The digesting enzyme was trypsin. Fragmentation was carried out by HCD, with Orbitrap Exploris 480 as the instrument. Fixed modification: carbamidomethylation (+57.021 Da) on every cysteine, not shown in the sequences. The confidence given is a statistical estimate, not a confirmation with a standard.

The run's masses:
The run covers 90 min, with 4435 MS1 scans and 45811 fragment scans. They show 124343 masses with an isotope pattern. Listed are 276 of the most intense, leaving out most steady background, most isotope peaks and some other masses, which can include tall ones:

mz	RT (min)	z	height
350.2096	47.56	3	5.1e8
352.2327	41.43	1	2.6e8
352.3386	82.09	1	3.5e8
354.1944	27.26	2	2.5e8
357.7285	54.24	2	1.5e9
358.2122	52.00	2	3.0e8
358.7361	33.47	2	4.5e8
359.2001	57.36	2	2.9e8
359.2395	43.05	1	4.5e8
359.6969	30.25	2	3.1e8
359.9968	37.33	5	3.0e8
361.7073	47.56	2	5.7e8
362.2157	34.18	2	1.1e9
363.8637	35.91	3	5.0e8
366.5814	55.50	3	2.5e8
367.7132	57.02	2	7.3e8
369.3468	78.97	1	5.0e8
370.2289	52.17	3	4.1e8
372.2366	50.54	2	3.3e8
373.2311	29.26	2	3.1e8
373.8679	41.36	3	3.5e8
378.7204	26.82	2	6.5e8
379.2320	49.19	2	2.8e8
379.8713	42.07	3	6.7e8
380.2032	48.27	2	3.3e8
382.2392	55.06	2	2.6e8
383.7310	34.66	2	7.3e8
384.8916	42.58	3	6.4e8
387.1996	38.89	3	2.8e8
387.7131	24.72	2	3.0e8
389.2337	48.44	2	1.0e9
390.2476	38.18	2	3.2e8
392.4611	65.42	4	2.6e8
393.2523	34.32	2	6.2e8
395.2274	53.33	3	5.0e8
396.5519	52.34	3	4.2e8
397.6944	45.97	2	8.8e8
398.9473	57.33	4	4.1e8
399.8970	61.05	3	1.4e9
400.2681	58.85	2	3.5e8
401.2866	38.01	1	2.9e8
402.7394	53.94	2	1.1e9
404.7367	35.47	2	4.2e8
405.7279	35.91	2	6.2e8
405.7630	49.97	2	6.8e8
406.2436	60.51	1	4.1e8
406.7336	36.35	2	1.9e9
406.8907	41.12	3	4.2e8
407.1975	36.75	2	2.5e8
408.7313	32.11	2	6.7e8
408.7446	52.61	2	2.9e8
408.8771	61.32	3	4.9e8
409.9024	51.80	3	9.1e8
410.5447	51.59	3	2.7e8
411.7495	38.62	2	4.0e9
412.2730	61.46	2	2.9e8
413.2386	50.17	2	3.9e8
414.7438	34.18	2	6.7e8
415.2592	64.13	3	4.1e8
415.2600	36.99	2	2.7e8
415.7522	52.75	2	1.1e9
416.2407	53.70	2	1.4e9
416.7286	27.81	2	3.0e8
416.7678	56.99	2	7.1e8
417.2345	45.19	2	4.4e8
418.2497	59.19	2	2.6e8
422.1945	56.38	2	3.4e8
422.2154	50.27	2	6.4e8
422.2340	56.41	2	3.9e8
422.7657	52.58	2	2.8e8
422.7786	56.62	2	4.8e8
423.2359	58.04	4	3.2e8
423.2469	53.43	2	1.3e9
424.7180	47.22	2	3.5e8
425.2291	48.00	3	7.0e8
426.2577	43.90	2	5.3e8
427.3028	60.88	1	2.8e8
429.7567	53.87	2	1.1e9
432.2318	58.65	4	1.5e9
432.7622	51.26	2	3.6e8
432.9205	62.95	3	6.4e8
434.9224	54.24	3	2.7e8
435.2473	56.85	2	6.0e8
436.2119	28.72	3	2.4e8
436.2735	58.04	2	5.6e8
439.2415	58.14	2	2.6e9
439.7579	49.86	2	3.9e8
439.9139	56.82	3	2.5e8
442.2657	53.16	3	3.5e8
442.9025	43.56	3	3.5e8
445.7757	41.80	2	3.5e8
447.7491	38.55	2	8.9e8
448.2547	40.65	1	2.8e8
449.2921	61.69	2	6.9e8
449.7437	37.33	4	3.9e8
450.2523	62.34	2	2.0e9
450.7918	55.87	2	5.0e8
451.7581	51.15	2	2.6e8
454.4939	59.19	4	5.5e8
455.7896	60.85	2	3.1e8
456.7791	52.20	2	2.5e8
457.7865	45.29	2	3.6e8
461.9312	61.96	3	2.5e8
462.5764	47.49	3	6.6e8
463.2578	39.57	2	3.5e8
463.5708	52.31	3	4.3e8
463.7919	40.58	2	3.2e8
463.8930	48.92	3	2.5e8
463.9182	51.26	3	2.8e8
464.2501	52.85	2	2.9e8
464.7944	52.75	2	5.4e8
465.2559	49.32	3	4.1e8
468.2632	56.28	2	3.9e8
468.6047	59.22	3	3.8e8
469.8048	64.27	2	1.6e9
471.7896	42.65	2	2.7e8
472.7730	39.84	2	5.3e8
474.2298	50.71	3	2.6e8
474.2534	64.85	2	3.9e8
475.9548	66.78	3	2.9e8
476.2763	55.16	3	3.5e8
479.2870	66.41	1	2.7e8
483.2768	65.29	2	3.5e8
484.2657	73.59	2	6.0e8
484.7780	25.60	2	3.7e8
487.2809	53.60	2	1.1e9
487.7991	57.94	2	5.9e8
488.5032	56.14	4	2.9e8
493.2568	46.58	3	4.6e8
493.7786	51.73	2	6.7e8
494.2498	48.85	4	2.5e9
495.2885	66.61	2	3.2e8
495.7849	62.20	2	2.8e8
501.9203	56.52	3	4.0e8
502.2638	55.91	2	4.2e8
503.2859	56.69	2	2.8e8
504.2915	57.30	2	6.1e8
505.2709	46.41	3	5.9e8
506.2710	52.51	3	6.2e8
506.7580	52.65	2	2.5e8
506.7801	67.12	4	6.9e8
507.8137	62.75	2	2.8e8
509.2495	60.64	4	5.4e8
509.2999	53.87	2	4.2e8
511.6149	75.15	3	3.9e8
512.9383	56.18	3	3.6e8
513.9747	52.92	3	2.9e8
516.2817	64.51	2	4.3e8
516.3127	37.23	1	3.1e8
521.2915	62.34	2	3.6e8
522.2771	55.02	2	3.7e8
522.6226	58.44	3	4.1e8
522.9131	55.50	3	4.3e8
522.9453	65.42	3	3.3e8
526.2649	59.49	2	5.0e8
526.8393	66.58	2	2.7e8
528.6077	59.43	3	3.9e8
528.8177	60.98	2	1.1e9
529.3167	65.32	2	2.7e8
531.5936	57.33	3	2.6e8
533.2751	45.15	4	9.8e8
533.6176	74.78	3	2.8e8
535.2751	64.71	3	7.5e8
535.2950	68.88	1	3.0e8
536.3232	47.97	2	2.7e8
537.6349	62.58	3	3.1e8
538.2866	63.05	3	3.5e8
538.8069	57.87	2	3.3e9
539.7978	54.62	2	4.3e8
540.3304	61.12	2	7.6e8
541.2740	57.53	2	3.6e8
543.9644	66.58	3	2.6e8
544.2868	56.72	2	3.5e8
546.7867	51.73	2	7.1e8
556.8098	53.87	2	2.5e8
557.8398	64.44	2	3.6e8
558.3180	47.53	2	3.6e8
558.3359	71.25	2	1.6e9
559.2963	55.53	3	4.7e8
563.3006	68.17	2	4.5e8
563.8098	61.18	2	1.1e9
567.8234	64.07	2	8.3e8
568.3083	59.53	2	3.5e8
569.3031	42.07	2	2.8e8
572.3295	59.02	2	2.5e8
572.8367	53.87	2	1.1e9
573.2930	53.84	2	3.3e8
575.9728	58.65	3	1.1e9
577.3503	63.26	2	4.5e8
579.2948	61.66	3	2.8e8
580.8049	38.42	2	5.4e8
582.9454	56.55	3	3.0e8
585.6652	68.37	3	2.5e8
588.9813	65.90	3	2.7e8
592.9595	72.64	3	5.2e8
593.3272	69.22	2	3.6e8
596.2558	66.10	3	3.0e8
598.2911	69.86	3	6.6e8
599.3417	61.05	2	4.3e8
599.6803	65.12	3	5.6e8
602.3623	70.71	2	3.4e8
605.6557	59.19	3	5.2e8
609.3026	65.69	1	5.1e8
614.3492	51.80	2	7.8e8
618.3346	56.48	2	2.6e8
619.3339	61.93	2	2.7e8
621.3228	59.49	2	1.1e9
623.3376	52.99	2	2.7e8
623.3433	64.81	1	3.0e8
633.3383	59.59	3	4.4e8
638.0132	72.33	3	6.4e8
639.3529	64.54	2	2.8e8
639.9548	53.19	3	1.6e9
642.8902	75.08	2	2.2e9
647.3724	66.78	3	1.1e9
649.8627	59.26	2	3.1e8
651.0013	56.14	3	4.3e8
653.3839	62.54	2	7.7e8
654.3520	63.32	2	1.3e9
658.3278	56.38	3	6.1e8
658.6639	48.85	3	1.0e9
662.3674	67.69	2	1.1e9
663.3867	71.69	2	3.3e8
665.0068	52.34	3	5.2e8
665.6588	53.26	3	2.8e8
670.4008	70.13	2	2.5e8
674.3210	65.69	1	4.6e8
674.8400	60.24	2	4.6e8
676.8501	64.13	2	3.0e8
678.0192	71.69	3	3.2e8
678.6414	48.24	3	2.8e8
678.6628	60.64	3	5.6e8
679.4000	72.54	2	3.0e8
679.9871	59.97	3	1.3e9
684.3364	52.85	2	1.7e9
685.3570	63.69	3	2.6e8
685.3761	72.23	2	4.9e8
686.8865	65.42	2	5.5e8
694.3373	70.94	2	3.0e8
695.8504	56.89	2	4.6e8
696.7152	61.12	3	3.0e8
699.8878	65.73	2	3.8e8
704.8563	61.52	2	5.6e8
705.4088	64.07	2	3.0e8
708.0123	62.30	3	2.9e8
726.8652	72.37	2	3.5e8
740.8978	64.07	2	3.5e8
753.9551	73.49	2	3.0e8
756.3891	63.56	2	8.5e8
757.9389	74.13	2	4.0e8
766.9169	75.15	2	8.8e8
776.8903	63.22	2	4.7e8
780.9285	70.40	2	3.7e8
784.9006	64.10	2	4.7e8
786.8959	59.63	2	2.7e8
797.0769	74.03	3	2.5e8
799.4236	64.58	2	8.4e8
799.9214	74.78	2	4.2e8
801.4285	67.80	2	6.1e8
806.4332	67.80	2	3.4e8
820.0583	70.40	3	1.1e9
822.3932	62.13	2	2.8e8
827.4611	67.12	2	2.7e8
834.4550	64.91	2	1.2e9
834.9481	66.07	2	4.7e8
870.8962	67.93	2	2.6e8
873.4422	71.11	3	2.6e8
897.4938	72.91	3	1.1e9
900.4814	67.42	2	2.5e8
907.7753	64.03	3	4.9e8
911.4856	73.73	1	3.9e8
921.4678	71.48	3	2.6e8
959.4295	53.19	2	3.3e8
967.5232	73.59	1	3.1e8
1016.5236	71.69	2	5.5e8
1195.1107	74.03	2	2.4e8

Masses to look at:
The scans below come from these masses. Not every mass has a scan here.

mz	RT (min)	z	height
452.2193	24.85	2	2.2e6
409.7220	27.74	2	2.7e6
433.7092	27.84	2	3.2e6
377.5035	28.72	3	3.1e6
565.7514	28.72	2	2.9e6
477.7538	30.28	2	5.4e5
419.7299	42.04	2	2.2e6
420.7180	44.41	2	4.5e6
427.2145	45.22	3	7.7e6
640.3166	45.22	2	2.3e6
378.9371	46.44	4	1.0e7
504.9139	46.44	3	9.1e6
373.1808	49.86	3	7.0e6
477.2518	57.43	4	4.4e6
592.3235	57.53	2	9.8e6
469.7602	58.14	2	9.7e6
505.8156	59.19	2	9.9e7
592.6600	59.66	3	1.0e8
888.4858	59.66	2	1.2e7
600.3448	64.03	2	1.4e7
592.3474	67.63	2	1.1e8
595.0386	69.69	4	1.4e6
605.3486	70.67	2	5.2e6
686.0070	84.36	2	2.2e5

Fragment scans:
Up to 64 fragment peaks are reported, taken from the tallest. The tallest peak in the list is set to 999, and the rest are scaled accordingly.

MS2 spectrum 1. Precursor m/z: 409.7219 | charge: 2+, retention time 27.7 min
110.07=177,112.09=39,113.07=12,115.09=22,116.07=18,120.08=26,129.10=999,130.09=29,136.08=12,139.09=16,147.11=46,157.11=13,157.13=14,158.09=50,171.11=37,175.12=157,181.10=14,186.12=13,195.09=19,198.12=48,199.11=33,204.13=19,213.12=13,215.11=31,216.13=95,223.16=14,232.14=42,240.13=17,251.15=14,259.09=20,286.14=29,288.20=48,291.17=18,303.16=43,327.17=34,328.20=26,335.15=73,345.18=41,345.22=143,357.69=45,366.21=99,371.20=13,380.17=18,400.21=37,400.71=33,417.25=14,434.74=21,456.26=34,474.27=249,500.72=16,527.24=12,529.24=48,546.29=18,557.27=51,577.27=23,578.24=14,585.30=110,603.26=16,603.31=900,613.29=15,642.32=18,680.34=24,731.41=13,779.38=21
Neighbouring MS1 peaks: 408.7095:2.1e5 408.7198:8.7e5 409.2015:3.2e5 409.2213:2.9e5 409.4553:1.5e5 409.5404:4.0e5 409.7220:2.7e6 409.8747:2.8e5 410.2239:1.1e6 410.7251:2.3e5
Sequences that fit:
1. SKEELGR (98%)
Explained peaks: 175.12 [y1], 232.14 [y2], 345.22 [y3], 474.27 [y4], 603.31 [y5], 731.41 [y6], 366.21 [y6 2+], 216.13 [b2], 345.18 [b3], 157.11 [y1-H2O], 158.09 [y1-NH3], 215.11 [y2-NH3], 328.20 [y3-NH3], 456.26 [y4-H2O], 585.30 [y5-H2O], 357.69 [y6-NH3 2+], 198.12 [b2-H2O], 199.11 [b2-NH3], 327.17 [b3-H2O], 400.71 [precursor-H2O 2+], 171.11 [int(LG)], 259.09 [int(EE)], 112.09 [immonium R-NH3]

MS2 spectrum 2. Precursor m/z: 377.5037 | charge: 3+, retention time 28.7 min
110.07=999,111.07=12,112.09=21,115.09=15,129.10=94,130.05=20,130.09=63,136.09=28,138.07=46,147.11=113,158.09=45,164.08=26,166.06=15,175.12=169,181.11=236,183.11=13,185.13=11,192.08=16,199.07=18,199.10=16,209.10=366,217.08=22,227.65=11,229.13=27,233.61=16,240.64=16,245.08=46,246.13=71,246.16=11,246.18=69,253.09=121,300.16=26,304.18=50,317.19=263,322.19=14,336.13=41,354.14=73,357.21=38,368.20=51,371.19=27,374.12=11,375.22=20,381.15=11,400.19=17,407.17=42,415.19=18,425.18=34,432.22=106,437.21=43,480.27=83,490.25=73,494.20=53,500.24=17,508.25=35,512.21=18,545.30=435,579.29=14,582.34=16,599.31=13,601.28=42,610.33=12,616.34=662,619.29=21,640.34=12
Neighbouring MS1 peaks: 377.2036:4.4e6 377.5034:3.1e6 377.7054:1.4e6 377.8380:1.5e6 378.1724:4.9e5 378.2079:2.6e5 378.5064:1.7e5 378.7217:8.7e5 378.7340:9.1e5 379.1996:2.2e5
Sequences that fit:
1. DHTASEDEVK (99%)
Explained peaks: 147.11 [y1], 246.18 [y2], 375.22 [y3], 490.25 [y4], 619.29 [y5], 253.09 [b2], 354.14 [b3], 425.18 [b4], 512.21 [b5], 129.10 [y1-H2O], 130.09 [y1-NH3], 357.21 [y3-H2O], 601.28 [y5-H2O], 336.13 [b3-H2O], 407.17 [b4-H2O], 494.20 [b5-H2O], 374.12 [int(EDE)], 110.07 [immonium H]

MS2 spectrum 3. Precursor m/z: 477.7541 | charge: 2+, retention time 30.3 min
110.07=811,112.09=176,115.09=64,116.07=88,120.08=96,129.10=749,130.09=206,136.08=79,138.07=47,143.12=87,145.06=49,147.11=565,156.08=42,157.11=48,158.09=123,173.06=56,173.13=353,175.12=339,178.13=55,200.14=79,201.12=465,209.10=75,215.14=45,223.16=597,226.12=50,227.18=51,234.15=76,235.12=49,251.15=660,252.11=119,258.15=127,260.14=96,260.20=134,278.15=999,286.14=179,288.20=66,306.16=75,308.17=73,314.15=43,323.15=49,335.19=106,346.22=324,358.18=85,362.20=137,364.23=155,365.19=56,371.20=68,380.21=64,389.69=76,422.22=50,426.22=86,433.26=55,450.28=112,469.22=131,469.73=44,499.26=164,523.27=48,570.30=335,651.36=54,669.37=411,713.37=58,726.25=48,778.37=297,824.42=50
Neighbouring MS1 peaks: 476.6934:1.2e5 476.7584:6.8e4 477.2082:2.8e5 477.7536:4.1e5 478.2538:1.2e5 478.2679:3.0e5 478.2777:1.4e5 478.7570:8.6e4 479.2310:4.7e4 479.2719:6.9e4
Sequences that fit:
1. DGIVAHNTK (99%)
Explained peaks: 147.11 [y1], 362.20 [y3], 499.26 [y4], 570.30 [y5], 669.37 [y6], 335.19 [y6 2+], 173.06 [b2], 286.14 [b3], 129.10 [y1-H2O], 130.09 [y1-NH3], 651.36 [y6-H2O], 145.06 [a2], 258.15 [a3], 308.17 [int(VAH)], 323.15 [int(AHN)], 422.22 [int(VAHN)], 110.07 [immonium H]

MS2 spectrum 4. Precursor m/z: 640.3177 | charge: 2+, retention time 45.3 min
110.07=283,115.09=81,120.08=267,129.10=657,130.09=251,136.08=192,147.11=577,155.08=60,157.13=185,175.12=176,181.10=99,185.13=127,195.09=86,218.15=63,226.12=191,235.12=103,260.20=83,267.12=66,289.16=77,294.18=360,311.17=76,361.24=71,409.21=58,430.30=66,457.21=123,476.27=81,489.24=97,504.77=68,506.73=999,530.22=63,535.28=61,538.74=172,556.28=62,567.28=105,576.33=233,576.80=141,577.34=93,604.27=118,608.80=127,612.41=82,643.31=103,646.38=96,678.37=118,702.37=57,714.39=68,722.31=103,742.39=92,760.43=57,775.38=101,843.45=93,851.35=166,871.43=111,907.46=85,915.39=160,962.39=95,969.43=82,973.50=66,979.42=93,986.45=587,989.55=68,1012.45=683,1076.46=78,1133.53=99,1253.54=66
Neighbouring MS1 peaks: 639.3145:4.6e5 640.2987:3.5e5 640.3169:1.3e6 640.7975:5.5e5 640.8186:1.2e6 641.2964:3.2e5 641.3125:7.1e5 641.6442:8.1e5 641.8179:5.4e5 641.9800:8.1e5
Sequences that fit:
1. RQGDVSVEDFK (99%)
Explained peaks: 147.11 [y1], 294.18 [y2], 457.21 [b4], 556.28 [b5], 643.31 [b6], 742.39 [b7], 871.43 [b8], 986.45 [b9], 1133.53 [b10], 129.10 [y1-H2O], 130.09 [y1-NH3], 969.43 [b9-NH3], 714.39 [a7], 120.08 [immonium F]

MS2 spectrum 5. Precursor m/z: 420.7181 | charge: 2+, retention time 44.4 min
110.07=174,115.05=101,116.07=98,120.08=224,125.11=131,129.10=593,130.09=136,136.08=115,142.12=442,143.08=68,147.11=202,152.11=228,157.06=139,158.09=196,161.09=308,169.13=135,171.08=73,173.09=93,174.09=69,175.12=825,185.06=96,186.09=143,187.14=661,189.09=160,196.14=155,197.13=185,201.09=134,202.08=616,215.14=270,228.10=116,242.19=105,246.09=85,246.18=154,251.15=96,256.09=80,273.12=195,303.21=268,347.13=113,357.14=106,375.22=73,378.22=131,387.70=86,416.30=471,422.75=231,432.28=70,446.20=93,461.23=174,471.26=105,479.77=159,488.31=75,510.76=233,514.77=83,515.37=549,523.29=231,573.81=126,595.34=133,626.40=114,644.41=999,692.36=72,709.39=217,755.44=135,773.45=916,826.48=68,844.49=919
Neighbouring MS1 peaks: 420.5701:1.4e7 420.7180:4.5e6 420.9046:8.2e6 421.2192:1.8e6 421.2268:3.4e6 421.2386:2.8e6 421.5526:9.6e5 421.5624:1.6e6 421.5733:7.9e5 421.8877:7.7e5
Sequences that fit:
1. MNYSVVK (90%)
Explained peaks: 147.11 [y1], 246.18 [y2], 432.28 [y4], 595.34 [y5], 709.39 [y6], 246.09 [b2], 129.10 [y1-H2O], 130.09 [y1-NH3], 692.36 [y6-NH3], 136.08 [immonium Y]

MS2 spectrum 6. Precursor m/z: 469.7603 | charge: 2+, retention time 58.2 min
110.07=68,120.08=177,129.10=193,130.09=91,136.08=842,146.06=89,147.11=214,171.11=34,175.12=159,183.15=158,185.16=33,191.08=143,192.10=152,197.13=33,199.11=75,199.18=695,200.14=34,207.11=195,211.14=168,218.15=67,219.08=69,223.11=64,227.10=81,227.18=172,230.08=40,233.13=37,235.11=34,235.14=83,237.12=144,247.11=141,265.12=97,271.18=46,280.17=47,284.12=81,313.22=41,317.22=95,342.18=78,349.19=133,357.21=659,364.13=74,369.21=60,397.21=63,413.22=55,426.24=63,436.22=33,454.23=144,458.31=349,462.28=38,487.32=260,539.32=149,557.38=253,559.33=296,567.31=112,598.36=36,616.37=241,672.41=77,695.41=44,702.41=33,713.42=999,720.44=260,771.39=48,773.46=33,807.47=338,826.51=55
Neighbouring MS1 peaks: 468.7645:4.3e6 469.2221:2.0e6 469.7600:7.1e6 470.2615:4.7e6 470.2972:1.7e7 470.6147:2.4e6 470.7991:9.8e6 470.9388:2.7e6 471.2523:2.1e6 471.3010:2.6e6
Sequences that fit:
1. MSYVGILR (99%)
Explained peaks: 175.12 [y1], 458.31 [y4], 557.38 [y5], 720.44 [y6], 807.47 [y7], 219.08 [b2], 271.18 [y2-NH3], 364.13 [b3-H2O], 191.08 [a2], 136.08 [immonium Y]

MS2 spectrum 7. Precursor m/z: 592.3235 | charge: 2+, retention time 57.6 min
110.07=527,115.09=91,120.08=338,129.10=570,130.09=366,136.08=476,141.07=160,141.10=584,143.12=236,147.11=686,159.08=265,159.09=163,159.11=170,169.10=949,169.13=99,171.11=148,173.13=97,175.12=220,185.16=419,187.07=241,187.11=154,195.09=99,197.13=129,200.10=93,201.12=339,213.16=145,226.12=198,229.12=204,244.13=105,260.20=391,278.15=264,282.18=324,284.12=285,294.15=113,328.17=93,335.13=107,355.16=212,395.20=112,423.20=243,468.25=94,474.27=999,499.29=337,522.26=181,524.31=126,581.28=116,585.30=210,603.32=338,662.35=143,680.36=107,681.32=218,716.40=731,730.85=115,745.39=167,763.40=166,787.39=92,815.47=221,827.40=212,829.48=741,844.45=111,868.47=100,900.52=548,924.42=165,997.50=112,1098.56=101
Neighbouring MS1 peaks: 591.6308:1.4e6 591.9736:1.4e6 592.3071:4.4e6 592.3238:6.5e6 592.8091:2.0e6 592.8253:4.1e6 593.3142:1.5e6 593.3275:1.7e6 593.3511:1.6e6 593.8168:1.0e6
Sequences that fit:
1. ADPAIIEPVMK (99%)
Explained peaks: 147.11 [y1], 278.15 [y2], 474.27 [y4], 603.32 [y5], 716.40 [y6], 829.48 [y7], 900.52 [y8], 499.29 [y9 2+], 187.07 [b2], 284.12 [b3], 355.16 [b4], 468.25 [b5], 129.10 [y1-H2O], 130.09 [y1-NH3], 585.30 [y5-H2O], 159.08 [a2], 282.18 [int(PAI)], 328.17 [int(PVM)], 524.31 [int(PAIIE)]

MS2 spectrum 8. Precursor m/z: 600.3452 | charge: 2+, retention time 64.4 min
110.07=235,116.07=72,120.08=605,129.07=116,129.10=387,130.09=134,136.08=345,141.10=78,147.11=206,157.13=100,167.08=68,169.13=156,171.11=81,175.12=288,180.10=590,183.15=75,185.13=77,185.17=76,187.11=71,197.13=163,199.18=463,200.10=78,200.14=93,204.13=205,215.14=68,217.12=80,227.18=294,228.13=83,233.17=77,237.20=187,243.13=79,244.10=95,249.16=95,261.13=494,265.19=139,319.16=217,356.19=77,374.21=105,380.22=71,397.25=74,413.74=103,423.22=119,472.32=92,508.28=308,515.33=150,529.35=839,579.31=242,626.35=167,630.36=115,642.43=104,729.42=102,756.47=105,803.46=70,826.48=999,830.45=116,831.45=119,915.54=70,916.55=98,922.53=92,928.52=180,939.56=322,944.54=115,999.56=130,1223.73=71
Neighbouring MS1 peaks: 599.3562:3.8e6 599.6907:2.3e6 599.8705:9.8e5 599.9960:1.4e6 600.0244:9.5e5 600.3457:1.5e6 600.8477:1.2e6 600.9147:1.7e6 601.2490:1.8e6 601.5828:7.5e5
Sequences that fit:
1. LM(ox)LPVDVVAAR (99%)
Explained peaks: 175.12 [y1], 515.33 [y5], 630.36 [y6], 826.48 [y8], 413.74 [y8 2+], 939.56 [y9], 261.13 [b2], 374.21 [b3], 922.53 [y9-NH3], 197.13 [b2-CH4SO]

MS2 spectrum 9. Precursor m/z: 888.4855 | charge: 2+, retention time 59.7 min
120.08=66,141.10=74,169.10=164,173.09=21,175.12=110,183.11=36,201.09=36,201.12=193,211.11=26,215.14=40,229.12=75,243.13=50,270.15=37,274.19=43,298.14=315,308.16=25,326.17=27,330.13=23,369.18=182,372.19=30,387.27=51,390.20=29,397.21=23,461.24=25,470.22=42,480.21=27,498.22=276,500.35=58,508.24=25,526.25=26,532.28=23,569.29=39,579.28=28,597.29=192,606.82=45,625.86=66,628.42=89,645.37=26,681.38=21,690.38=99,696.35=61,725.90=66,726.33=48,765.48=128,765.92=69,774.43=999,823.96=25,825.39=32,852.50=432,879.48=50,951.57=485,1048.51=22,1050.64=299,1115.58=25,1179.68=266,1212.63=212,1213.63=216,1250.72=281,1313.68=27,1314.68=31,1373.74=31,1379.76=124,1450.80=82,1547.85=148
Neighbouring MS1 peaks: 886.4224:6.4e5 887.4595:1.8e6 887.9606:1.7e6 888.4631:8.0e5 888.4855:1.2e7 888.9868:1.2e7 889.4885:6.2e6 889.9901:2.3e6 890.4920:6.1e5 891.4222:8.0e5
Sequences that fit:
1. EVPAEAEVVSHQLLVR (99%)
Explained peaks: 175.12 [y1], 274.19 [y2], 387.27 [y3], 500.35 [y4], 628.42 [y5], 852.50 [y7], 951.57 [y8], 1050.64 [y9], 1179.68 [y10], 1250.72 [y11], 625.86 [y11 2+], 1379.76 [y12], 690.38 [y12 2+], 1450.80 [y13], 725.90 [y13 2+], 1547.85 [y14], 774.43 [y14 2+], 823.96 [y15 2+], 229.12 [b2], 326.17 [b3], 397.21 [b4], 526.25 [b5], 597.29 [b6], 726.33 [b7], 825.39 [b8], 681.38 [y12-H2O 2+], 765.92 [y14-NH3 2+], 211.11 [b2-H2O], 308.16 [b3-H2O], 508.24 [b5-H2O], 579.28 [b6-H2O], 201.12 [a2], 569.29 [a6], 879.48 [precursor-H2O 2+], 141.10 [int(PA-CO)], 169.10 [int(PA)], 173.09 [int(AE-CO)], 201.09 [int(AE)], 298.14 [int(PAE)], 330.13 [int(EAE)], 369.18 [int(PAEA)], 498.22 [int(PAEAE)]
Another precursor seems to contribute: ELFATPGGQEVLATGQR, charge 2, m/z 887.46; its peaks: 243.13 [b2], 390.20 [b3], 461.24 [y4], 532.28 [y5], 645.37 [y6], 1115.58 [y11], 1212.63 [y12], 1313.68 [y13]

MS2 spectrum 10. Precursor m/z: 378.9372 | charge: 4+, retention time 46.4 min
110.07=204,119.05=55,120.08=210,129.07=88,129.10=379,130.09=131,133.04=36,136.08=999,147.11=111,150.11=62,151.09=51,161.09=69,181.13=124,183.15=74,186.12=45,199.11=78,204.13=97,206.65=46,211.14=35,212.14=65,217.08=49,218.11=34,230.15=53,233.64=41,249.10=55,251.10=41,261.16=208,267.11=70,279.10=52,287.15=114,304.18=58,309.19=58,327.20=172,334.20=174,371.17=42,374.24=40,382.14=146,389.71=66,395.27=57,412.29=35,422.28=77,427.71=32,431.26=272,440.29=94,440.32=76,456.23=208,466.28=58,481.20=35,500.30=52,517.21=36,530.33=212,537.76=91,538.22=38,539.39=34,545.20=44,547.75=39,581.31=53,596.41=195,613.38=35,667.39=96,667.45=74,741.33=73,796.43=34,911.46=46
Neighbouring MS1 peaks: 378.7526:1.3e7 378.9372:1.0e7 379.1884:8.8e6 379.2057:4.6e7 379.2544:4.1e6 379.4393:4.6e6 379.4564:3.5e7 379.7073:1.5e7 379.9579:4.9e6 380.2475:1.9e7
Sequences that fit:
1. FRPEELCDYRK (95%)
Explained peaks: 147.11 [y1], 466.28 [y3], 233.64 [y3 2+], 581.31 [y4], 741.33 [y5], 371.17 [y5 2+], 427.71 [y6 2+], 304.18 [b2], 129.10 [y1-H2O], 130.09 [y1-NH3], 547.75 [y8-H2O 2+], 287.15 [b2-NH3], 120.08 [immonium F], 133.04 [immonium C(cam)], 136.08 [immonium Y]

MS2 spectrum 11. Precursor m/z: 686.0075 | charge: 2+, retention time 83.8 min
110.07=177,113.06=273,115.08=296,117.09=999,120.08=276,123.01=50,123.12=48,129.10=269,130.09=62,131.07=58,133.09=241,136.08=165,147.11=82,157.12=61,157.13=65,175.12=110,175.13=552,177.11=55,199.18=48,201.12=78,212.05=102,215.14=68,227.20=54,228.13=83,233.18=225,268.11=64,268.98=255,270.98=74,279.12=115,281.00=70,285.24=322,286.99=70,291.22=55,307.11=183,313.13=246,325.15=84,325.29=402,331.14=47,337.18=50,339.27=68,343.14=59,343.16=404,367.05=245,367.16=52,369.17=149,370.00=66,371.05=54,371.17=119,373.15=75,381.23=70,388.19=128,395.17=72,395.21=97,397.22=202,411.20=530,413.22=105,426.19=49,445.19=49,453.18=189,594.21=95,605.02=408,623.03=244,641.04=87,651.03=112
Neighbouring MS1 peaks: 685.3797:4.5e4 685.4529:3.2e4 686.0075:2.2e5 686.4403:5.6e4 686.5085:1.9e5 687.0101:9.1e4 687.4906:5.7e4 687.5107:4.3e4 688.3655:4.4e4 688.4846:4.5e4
Sequences that fit: none found

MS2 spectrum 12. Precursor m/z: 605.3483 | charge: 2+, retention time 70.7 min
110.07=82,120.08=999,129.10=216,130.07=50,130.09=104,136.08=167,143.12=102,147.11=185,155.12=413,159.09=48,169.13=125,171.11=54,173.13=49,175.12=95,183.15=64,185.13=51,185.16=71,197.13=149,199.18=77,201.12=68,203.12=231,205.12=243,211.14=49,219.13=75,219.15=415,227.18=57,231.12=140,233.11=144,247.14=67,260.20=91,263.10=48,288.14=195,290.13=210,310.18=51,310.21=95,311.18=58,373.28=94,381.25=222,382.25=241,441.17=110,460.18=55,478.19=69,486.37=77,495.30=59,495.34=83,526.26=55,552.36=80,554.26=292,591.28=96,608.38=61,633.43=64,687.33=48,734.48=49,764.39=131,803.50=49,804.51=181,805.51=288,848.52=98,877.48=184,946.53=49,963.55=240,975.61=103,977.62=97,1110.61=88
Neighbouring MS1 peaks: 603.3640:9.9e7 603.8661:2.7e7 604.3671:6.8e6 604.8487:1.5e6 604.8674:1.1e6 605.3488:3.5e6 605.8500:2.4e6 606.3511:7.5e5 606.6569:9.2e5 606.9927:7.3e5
Sequences that fit:
1. VFDNTFLLLK (99%)
Explained peaks: 147.11 [y1], 260.20 [y2], 373.28 [y3], 486.37 [y4], 633.43 [y5], 734.48 [y6], 848.52 [y7], 963.55 [y8], 1110.61 [y9], 247.14 [b2], 129.10 [y1-H2O], 130.09 [y1-NH3], 946.53 [y8-NH3], 219.15 [a2], 478.19 [int(FDNT)], 120.08 [immonium F]

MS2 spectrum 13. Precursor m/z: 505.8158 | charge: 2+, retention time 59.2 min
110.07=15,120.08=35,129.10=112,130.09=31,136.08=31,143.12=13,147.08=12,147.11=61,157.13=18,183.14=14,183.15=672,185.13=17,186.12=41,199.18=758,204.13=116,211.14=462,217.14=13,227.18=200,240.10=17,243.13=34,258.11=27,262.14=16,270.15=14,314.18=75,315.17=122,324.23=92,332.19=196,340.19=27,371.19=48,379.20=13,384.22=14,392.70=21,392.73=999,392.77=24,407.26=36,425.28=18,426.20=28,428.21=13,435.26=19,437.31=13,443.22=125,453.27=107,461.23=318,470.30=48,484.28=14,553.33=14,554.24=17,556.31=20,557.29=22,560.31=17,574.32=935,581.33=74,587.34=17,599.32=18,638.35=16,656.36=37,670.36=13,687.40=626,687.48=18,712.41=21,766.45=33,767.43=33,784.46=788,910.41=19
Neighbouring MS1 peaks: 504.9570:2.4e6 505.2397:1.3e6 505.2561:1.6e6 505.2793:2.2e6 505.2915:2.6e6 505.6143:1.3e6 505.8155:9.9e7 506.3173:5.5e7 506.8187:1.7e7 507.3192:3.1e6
Sequences that fit:
1. LLPLIEQGK (99%)
Explained peaks: 147.11 [y1], 204.13 [y2], 332.19 [y3], 461.23 [y4], 574.32 [y5], 687.40 [y6], 784.46 [y7], 392.73 [y7 2+], 227.18 [b2], 324.23 [b3], 437.31 [b4], 129.10 [y1-H2O], 130.09 [y1-NH3], 186.12 [y2-H2O], 314.18 [y3-H2O], 315.17 [y3-NH3], 443.22 [y4-H2O], 556.31 [y5-H2O], 557.29 [y5-NH3], 766.45 [y7-H2O], 767.43 [y7-NH3], 384.22 [y7-NH3 2+], 199.18 [a2], 183.15 [int(LP-CO)], 211.14 [int(LP)], 240.10 [int(EQ-H2O)], 243.13 [int(IE)], 258.11 [int(EQ)], 371.19 [int(IEQ)], 428.21 [int(IEQG)], 453.27 [int(PLIE)], 484.28 [int(LIEQ)], 581.33 [int(PLIEQ)], 638.35 [int(PLIEQG)]

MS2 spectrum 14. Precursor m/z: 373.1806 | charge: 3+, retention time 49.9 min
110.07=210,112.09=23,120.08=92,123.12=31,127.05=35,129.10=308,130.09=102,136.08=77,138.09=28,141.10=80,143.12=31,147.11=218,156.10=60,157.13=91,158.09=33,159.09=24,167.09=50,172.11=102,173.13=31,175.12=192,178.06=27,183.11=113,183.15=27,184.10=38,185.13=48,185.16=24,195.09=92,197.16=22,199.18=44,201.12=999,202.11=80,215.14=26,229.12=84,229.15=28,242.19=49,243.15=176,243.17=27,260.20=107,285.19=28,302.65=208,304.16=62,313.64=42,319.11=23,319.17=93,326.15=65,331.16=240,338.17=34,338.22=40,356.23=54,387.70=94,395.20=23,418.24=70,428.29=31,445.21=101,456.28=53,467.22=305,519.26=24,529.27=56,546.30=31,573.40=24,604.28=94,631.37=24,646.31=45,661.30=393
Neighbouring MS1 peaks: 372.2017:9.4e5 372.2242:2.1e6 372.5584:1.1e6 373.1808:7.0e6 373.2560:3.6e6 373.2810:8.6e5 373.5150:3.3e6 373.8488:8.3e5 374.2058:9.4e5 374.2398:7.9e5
Sequences that fit:
1. DLDLGHYER (99%)
Explained peaks: 175.12 [y1], 304.16 [y2], 467.22 [y3], 604.28 [y4], 302.65 [y4 2+], 661.30 [y5], 331.16 [y5 2+], 387.70 [y6 2+], 445.21 [y7 2+], 229.12 [b2], 158.09 [y1-NH3], 201.12 [a2], 167.09 [int(GH-CO)], 195.09 [int(GH)], 110.07 [immonium H], 112.09 [immonium R-NH3], 136.08 [immonium Y]

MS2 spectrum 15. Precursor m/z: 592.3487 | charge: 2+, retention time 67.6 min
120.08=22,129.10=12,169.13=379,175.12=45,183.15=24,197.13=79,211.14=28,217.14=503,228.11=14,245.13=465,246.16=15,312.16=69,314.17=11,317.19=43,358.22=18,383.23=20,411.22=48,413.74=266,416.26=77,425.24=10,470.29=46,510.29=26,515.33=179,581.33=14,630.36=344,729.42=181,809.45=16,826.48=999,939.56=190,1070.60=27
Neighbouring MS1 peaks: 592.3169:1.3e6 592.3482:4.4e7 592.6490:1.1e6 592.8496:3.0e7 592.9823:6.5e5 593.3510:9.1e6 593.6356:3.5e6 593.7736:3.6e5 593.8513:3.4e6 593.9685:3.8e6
Against scan 8, this peptide measures about 15.99 Da lighter. Recurring here: scan 8's y1, y5, y6, y8, y8 2+ and y9. Shifted by that mass: scan 8's b2 to 245.13, b3 to 358.22.
Sequences that fit:
1. LMLPVDVVAAR (99%)
Explained peaks: 175.12 [y1], 246.16 [y2], 317.19 [y3], 416.26 [y4], 515.33 [y5], 630.36 [y6], 729.42 [y7], 826.48 [y8], 413.74 [y8 2+], 939.56 [y9], 470.29 [y9 2+], 1070.60 [y10], 245.13 [b2], 358.22 [b3], 809.45 [y8-NH3], 217.14 [a2], 169.13 [int(PV-CO)], 183.15 [int(LP-CO)], 197.13 [int(PV)], 211.14 [int(LP)], 312.16 [int(PVD)], 314.17 [int(VDV)], 411.22 [int(PVDV)], 425.24 [int(LPVD)], 510.29 [int(PVDVV)], 581.33 [int(PVDVVA)]

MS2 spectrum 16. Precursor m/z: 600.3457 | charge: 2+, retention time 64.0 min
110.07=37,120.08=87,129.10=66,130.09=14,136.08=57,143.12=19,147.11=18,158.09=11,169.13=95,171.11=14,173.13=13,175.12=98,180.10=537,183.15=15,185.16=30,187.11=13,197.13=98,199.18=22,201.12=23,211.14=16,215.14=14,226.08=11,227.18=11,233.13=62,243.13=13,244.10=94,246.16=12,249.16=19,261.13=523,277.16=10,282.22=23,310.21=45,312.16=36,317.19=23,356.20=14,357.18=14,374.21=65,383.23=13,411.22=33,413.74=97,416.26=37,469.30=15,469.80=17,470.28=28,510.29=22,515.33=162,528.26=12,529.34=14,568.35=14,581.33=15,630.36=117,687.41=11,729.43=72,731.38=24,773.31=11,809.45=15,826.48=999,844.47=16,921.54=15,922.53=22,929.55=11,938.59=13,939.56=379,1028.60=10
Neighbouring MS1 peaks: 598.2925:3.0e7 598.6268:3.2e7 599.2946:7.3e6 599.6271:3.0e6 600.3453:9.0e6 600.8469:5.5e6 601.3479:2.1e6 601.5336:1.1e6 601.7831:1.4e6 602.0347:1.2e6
Same precursor as scan 8 and at about the same time. Shared peaks include scan 8's b2, b3, y1, y5, y6, y8, y8 2+ and y9.
Sequences that fit:
1. LM(ox)LPVDVVAAR (99%)
Explained peaks: 175.12 [y1], 246.16 [y2], 317.19 [y3], 416.26 [y4], 515.33 [y5], 630.36 [y6], 729.43 [y7], 826.48 [y8], 413.74 [y8 2+], 939.56 [y9], 470.28 [y9 2+], 261.13 [b2], 374.21 [b3], 158.09 [y1-NH3], 809.45 [y8-NH3], 922.53 [y9-NH3], 197.13 [b2-CH4SO], 310.21 [b3-CH4SO], 356.20 [b3-H2O], 233.13 [a2], 568.35 [precursor-CH4SO 2+], 143.12 [int(VA-CO)], 171.11 [int(VA)], 183.15 [int(LP-CO)], 211.14 [int(LP)], 312.16 [int(PVD)], 411.22 [int(PVDV)], 510.29 [int(PVDVV)], 581.33 [int(PVDVVA)]

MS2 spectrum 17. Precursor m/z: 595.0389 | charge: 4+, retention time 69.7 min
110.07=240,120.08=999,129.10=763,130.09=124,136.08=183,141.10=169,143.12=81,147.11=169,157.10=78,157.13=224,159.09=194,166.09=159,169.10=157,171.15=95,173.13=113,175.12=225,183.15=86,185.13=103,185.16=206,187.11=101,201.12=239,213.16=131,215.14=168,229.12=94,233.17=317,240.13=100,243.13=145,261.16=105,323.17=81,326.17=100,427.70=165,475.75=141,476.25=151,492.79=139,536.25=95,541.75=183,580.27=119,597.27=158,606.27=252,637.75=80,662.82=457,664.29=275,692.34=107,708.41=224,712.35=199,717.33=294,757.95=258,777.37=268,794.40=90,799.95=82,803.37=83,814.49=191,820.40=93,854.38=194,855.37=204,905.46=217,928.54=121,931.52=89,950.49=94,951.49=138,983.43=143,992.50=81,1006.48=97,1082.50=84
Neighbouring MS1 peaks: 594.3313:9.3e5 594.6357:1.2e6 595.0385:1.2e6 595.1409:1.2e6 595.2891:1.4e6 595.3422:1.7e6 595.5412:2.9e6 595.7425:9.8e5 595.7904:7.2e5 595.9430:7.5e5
Sequences that fit:
1. FIQM(ox)FGDVVLEVEHHEFER (99%)
Explained peaks: 175.12 [y1], 580.27 [y4], 717.33 [y5], 854.38 [y6], 427.70 [y6 2+], 983.43 [y7], 1082.50 [y8], 541.75 [y8 2+], 606.27 [y9 2+], 662.82 [y10 2+], 712.35 [y11 2+], 261.16 [b2], 536.25 [b4], 855.37 [b7], 597.27 [y9-H2O 2+], 233.17 [a2], 110.07 [immonium H], 120.08 [immonium F]

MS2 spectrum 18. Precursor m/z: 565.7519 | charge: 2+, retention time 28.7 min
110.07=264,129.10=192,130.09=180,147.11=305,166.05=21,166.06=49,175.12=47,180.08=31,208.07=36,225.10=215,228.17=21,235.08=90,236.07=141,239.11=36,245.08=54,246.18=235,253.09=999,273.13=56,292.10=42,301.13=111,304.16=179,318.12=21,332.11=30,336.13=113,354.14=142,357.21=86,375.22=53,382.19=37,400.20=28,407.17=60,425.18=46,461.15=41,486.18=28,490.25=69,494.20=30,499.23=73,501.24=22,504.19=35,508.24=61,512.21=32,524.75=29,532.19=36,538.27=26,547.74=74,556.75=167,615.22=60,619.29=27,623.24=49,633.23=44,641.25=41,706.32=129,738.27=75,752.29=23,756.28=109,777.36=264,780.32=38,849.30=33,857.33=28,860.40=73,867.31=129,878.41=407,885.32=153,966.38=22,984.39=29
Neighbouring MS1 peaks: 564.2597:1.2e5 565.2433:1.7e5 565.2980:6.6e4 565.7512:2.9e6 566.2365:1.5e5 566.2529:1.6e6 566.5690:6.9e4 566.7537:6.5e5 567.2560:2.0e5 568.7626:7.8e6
The same neutral mass as scan 2, in a different charge state and at about the same time. Shared peaks include that scan's b3, b4, b5, y1, y2, y3, y4 and y5.
Sequences that fit:
1. DHTASEDEVK (99%)
Explained peaks: 147.11 [y1], 246.18 [y2], 375.22 [y3], 490.25 [y4], 619.29 [y5], 706.32 [y6], 777.36 [y7], 878.41 [y8], 508.24 [y9 2+], 253.09 [b2], 354.14 [b3], 425.18 [b4], 512.21 [b5], 641.25 [b6], 756.28 [b7], 885.32 [b8], 984.39 [b9], 129.10 [y1-H2O], 130.09 [y1-NH3], 228.17 [y2-H2O], 357.21 [y3-H2O], 860.40 [y8-H2O], 499.23 [y9-H2O 2+], 235.08 [b2-H2O], 336.13 [b3-H2O], 407.17 [b4-H2O], 494.20 [b5-H2O], 623.24 [b6-H2O], 738.27 [b7-H2O], 867.31 [b8-H2O], 966.38 [b9-H2O], 225.10 [a2], 857.33 [a8], 556.75 [precursor-H2O 2+], 239.11 [int(HT)], 245.08 [int(ED)], 332.11 [int(SED)], 461.15 [int(SEDE)], 110.07 [immonium H]

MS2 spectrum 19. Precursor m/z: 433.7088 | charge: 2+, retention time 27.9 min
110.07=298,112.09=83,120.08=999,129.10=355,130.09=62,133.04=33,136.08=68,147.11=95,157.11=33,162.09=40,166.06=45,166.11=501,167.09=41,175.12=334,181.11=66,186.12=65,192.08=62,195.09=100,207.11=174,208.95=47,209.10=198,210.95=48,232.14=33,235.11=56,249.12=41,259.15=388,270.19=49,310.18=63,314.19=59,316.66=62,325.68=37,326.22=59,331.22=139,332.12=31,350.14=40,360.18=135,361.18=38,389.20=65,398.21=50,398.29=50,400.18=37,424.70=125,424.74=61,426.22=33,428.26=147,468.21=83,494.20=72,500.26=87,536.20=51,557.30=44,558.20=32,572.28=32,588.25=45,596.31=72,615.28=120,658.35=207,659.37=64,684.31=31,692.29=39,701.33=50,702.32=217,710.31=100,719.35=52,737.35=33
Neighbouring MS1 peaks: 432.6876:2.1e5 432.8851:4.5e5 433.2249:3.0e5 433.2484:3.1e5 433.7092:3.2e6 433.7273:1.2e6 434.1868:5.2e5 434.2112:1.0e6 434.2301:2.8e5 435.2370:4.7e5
Sequences that fit:
1. FSDADRR (99%)
Explained peaks: 175.12 [y1], 331.22 [y2], 259.15 [y4 2+], 316.66 [y5 2+], 719.35 [y6], 360.18 [y6 2+], 235.11 [b2], 350.14 [b3], 536.20 [b5], 692.29 [b6], 157.11 [y1-H2O], 314.19 [y2-NH3], 500.26 [y4-NH3], 615.28 [y5-NH3], 701.33 [y6-H2O], 702.32 [y6-NH3], 332.12 [b3-H2O], 207.11 [a2], 424.70 [precursor-H2O 2+], 112.09 [immonium R-NH3], 120.08 [immonium F]

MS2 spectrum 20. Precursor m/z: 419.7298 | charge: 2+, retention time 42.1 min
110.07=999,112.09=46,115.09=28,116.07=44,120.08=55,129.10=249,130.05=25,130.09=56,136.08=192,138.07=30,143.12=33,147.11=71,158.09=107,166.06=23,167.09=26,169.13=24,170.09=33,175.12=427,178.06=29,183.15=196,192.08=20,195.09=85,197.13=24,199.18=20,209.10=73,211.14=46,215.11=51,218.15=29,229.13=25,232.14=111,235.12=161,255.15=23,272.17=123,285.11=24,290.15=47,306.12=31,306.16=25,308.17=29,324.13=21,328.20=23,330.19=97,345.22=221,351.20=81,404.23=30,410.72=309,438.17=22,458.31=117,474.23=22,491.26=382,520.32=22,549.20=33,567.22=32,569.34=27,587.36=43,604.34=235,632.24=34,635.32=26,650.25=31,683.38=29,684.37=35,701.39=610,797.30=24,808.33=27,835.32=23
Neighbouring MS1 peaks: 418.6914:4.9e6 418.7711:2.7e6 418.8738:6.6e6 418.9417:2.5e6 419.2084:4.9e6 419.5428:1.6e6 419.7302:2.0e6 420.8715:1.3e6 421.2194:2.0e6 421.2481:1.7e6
Sequences that fit:
1. HPISSAAR (99%)
Explained peaks: 175.12 [y1], 404.23 [y4], 491.26 [y5], 604.34 [y6], 701.39 [y7], 351.20 [y7 2+], 235.12 [b2], 158.09 [y1-NH3], 229.13 [y2-NH3], 474.23 [y5-NH3], 683.38 [y7-H2O], 684.37 [y7-NH3], 330.19 [b3-H2O], 410.72 [precursor-H2O 2+], 183.15 [int(PI-CO)], 211.14 [int(PI)], 110.07 [immonium H], 112.09 [immonium R-NH3]

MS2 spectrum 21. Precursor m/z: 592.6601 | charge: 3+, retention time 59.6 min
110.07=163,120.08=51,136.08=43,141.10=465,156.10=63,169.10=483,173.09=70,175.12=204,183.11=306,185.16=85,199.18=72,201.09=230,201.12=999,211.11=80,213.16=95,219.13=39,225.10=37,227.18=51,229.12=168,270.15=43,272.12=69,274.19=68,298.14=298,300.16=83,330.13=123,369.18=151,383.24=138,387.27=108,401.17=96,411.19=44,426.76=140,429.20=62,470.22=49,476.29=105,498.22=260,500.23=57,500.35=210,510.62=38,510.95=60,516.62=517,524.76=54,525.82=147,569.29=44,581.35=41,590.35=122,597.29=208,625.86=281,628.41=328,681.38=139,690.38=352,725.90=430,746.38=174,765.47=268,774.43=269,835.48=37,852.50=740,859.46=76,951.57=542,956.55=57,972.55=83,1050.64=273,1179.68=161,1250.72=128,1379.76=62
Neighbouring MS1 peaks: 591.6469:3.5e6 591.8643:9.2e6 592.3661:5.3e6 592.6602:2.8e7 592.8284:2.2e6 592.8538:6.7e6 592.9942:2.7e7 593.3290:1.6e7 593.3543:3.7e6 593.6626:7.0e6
Same neutral mass as scan 9, in a different charge state and at about the same time. The peaks in common include scan 9's y9, y10, y11, y11 2+, y12, y12 2+, y13 2+ and y14 2+.
Sequences that fit:
1. EVPAEAEVVSHQLLVR (99%)
Explained peaks: 175.12 [y1], 274.19 [y2], 387.27 [y3], 500.35 [y4], 628.41 [y5], 765.47 [y6], 383.24 [y6 2+], 852.50 [y7], 426.76 [y7 2+], 951.57 [y8], 476.29 [y8 2+], 1050.64 [y9], 525.82 [y9 2+], 1179.68 [y10], 590.35 [y10 2+], 1250.72 [y11], 625.86 [y11 2+], 1379.76 [y12], 690.38 [y12 2+], 725.90 [y13 2+], 774.43 [y14 2+], 516.62 [y14 3+], 229.12 [b2], 597.29 [b6], 835.48 [y7-NH3], 681.38 [y12-H2O 2+], 211.11 [b2-H2O], 201.12 [a2], 569.29 [a6], 141.10 [int(PA-CO)], 169.10 [int(PA)], 173.09 [int(AE-CO)], 185.16 [int(LV-CO)], 199.18 [int(LL-CO)], 201.09 [int(AE)], 213.16 [int(LV)], 225.10 [int(SH)], 227.18 [int(LL)], 272.12 [int(AEA)], 298.14 [int(PAE)], 300.16 [int(AEV)], 330.13 [int(EAE)], 369.18 [int(PAEA)], 401.17 [int(AEAE)], 429.20 [int(EAEV)], 498.22 [int(PAEAE)], 110.07 [immonium H]

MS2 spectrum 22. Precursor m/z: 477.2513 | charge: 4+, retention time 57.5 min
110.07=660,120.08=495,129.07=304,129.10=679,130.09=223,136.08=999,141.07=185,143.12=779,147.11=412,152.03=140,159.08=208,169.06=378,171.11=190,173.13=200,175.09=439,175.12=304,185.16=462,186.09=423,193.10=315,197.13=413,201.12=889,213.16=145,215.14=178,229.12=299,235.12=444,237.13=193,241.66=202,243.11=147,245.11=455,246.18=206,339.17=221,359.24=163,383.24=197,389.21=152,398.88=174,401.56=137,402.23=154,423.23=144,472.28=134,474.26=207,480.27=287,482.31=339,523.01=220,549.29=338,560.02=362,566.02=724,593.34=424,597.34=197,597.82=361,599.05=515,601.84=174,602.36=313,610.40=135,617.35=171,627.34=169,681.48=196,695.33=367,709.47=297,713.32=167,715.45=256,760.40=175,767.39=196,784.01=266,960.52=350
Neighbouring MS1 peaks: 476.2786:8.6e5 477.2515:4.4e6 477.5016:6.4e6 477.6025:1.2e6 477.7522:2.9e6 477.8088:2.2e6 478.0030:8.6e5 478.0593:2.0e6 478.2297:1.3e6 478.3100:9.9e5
Sequences that fit:
1. GQGIQIDPHSLYDVHVK (99%)
Explained peaks: 147.11 [y1], 246.18 [y2], 383.24 [y3], 482.31 [y4], 241.66 [y4 2+], 760.40 [y6], 960.52 [y8], 549.29 [y9 2+], 597.82 [y10 2+], 398.88 [y10 3+], 186.09 [b2], 243.11 [b3], 597.34 [b6], 129.10 [y1-H2O], 130.09 [y1-NH3], 767.39 [y13-NH3 2+], 169.06 [b2-NH3], 339.17 [b4-NH3], 695.33 [b7-NH3], 713.32 [int(PHSLYD)], 110.07 [immonium H], 136.08 [immonium Y]

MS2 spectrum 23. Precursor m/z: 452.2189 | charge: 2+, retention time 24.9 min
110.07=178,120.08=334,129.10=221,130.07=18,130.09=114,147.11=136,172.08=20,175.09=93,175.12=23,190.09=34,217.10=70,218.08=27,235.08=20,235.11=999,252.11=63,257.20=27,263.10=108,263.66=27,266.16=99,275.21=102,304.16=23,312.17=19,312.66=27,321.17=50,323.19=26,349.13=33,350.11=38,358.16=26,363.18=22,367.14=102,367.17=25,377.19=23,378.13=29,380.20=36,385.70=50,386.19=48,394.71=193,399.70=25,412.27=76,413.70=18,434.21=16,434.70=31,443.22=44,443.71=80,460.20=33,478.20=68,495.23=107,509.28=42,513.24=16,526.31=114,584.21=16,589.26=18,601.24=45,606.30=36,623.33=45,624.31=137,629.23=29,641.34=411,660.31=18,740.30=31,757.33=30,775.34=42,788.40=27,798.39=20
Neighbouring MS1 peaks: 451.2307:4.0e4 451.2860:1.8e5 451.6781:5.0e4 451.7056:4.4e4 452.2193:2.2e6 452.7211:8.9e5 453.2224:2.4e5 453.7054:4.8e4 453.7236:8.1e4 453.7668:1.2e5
Sequences that fit:
1. DFDNHKK (99%)
Explained peaks: 147.11 [y1], 275.21 [y2], 412.27 [y3], 526.31 [y4], 263.66 [y4 2+], 641.34 [y5], 321.17 [y5 2+], 788.40 [y6], 394.71 [y6 2+], 263.10 [b2], 378.13 [b3], 629.23 [b5], 757.33 [b6], 129.10 [y1-H2O], 130.09 [y1-NH3], 257.20 [y2-H2O], 509.28 [y4-NH3], 623.33 [y5-H2O], 624.31 [y5-NH3], 312.17 [y5-H2O 2+], 312.66 [y5-NH3 2+], 385.70 [y6-H2O 2+], 386.19 [y6-NH3 2+], 740.30 [b6-NH3], 235.11 [a2], 601.24 [a5], 443.22 [precursor-H2O 2+], 443.71 [precursor-NH3 2+], 252.11 [int(NH)], 266.16 [int(HK)], 367.14 [int(DNH)], 380.20 [int(NHK)], 495.23 [int(DNHK)], 110.07 [immonium H], 120.08 [immonium F]

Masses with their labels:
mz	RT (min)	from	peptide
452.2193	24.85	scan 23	DFDNHKK
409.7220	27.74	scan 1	SKEELGR
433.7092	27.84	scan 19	FSDADRR
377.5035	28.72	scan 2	DHTASEDEVK
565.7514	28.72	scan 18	DHTASEDEVK
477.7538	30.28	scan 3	DGIVAHNTK
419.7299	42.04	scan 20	HPISSAAR
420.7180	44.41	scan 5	MNYSVVK
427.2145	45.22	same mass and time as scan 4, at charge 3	RQGDVSVEDFK
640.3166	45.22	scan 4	RQGDVSVEDFK
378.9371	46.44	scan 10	FRPEELCDYRK
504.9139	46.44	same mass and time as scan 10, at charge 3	FRPEELCDYRK
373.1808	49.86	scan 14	DLDLGHYER
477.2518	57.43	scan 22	GQGIQIDPHSLYDVHVK
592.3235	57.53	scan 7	ADPAIIEPVMK
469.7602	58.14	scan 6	MSYVGILR
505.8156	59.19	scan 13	LLPLIEQGK
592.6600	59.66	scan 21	EVPAEAEVVSHQLLVR
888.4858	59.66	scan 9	EVPAEAEVVSHQLLVR
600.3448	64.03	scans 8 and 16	LM(ox)LPVDVVAAR
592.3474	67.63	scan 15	LMLPVDVVAAR
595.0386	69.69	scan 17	FIQM(ox)FGDVVLEVEHHEFER
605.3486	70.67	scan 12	VFDNTFLLLK
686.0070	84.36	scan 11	unlabelled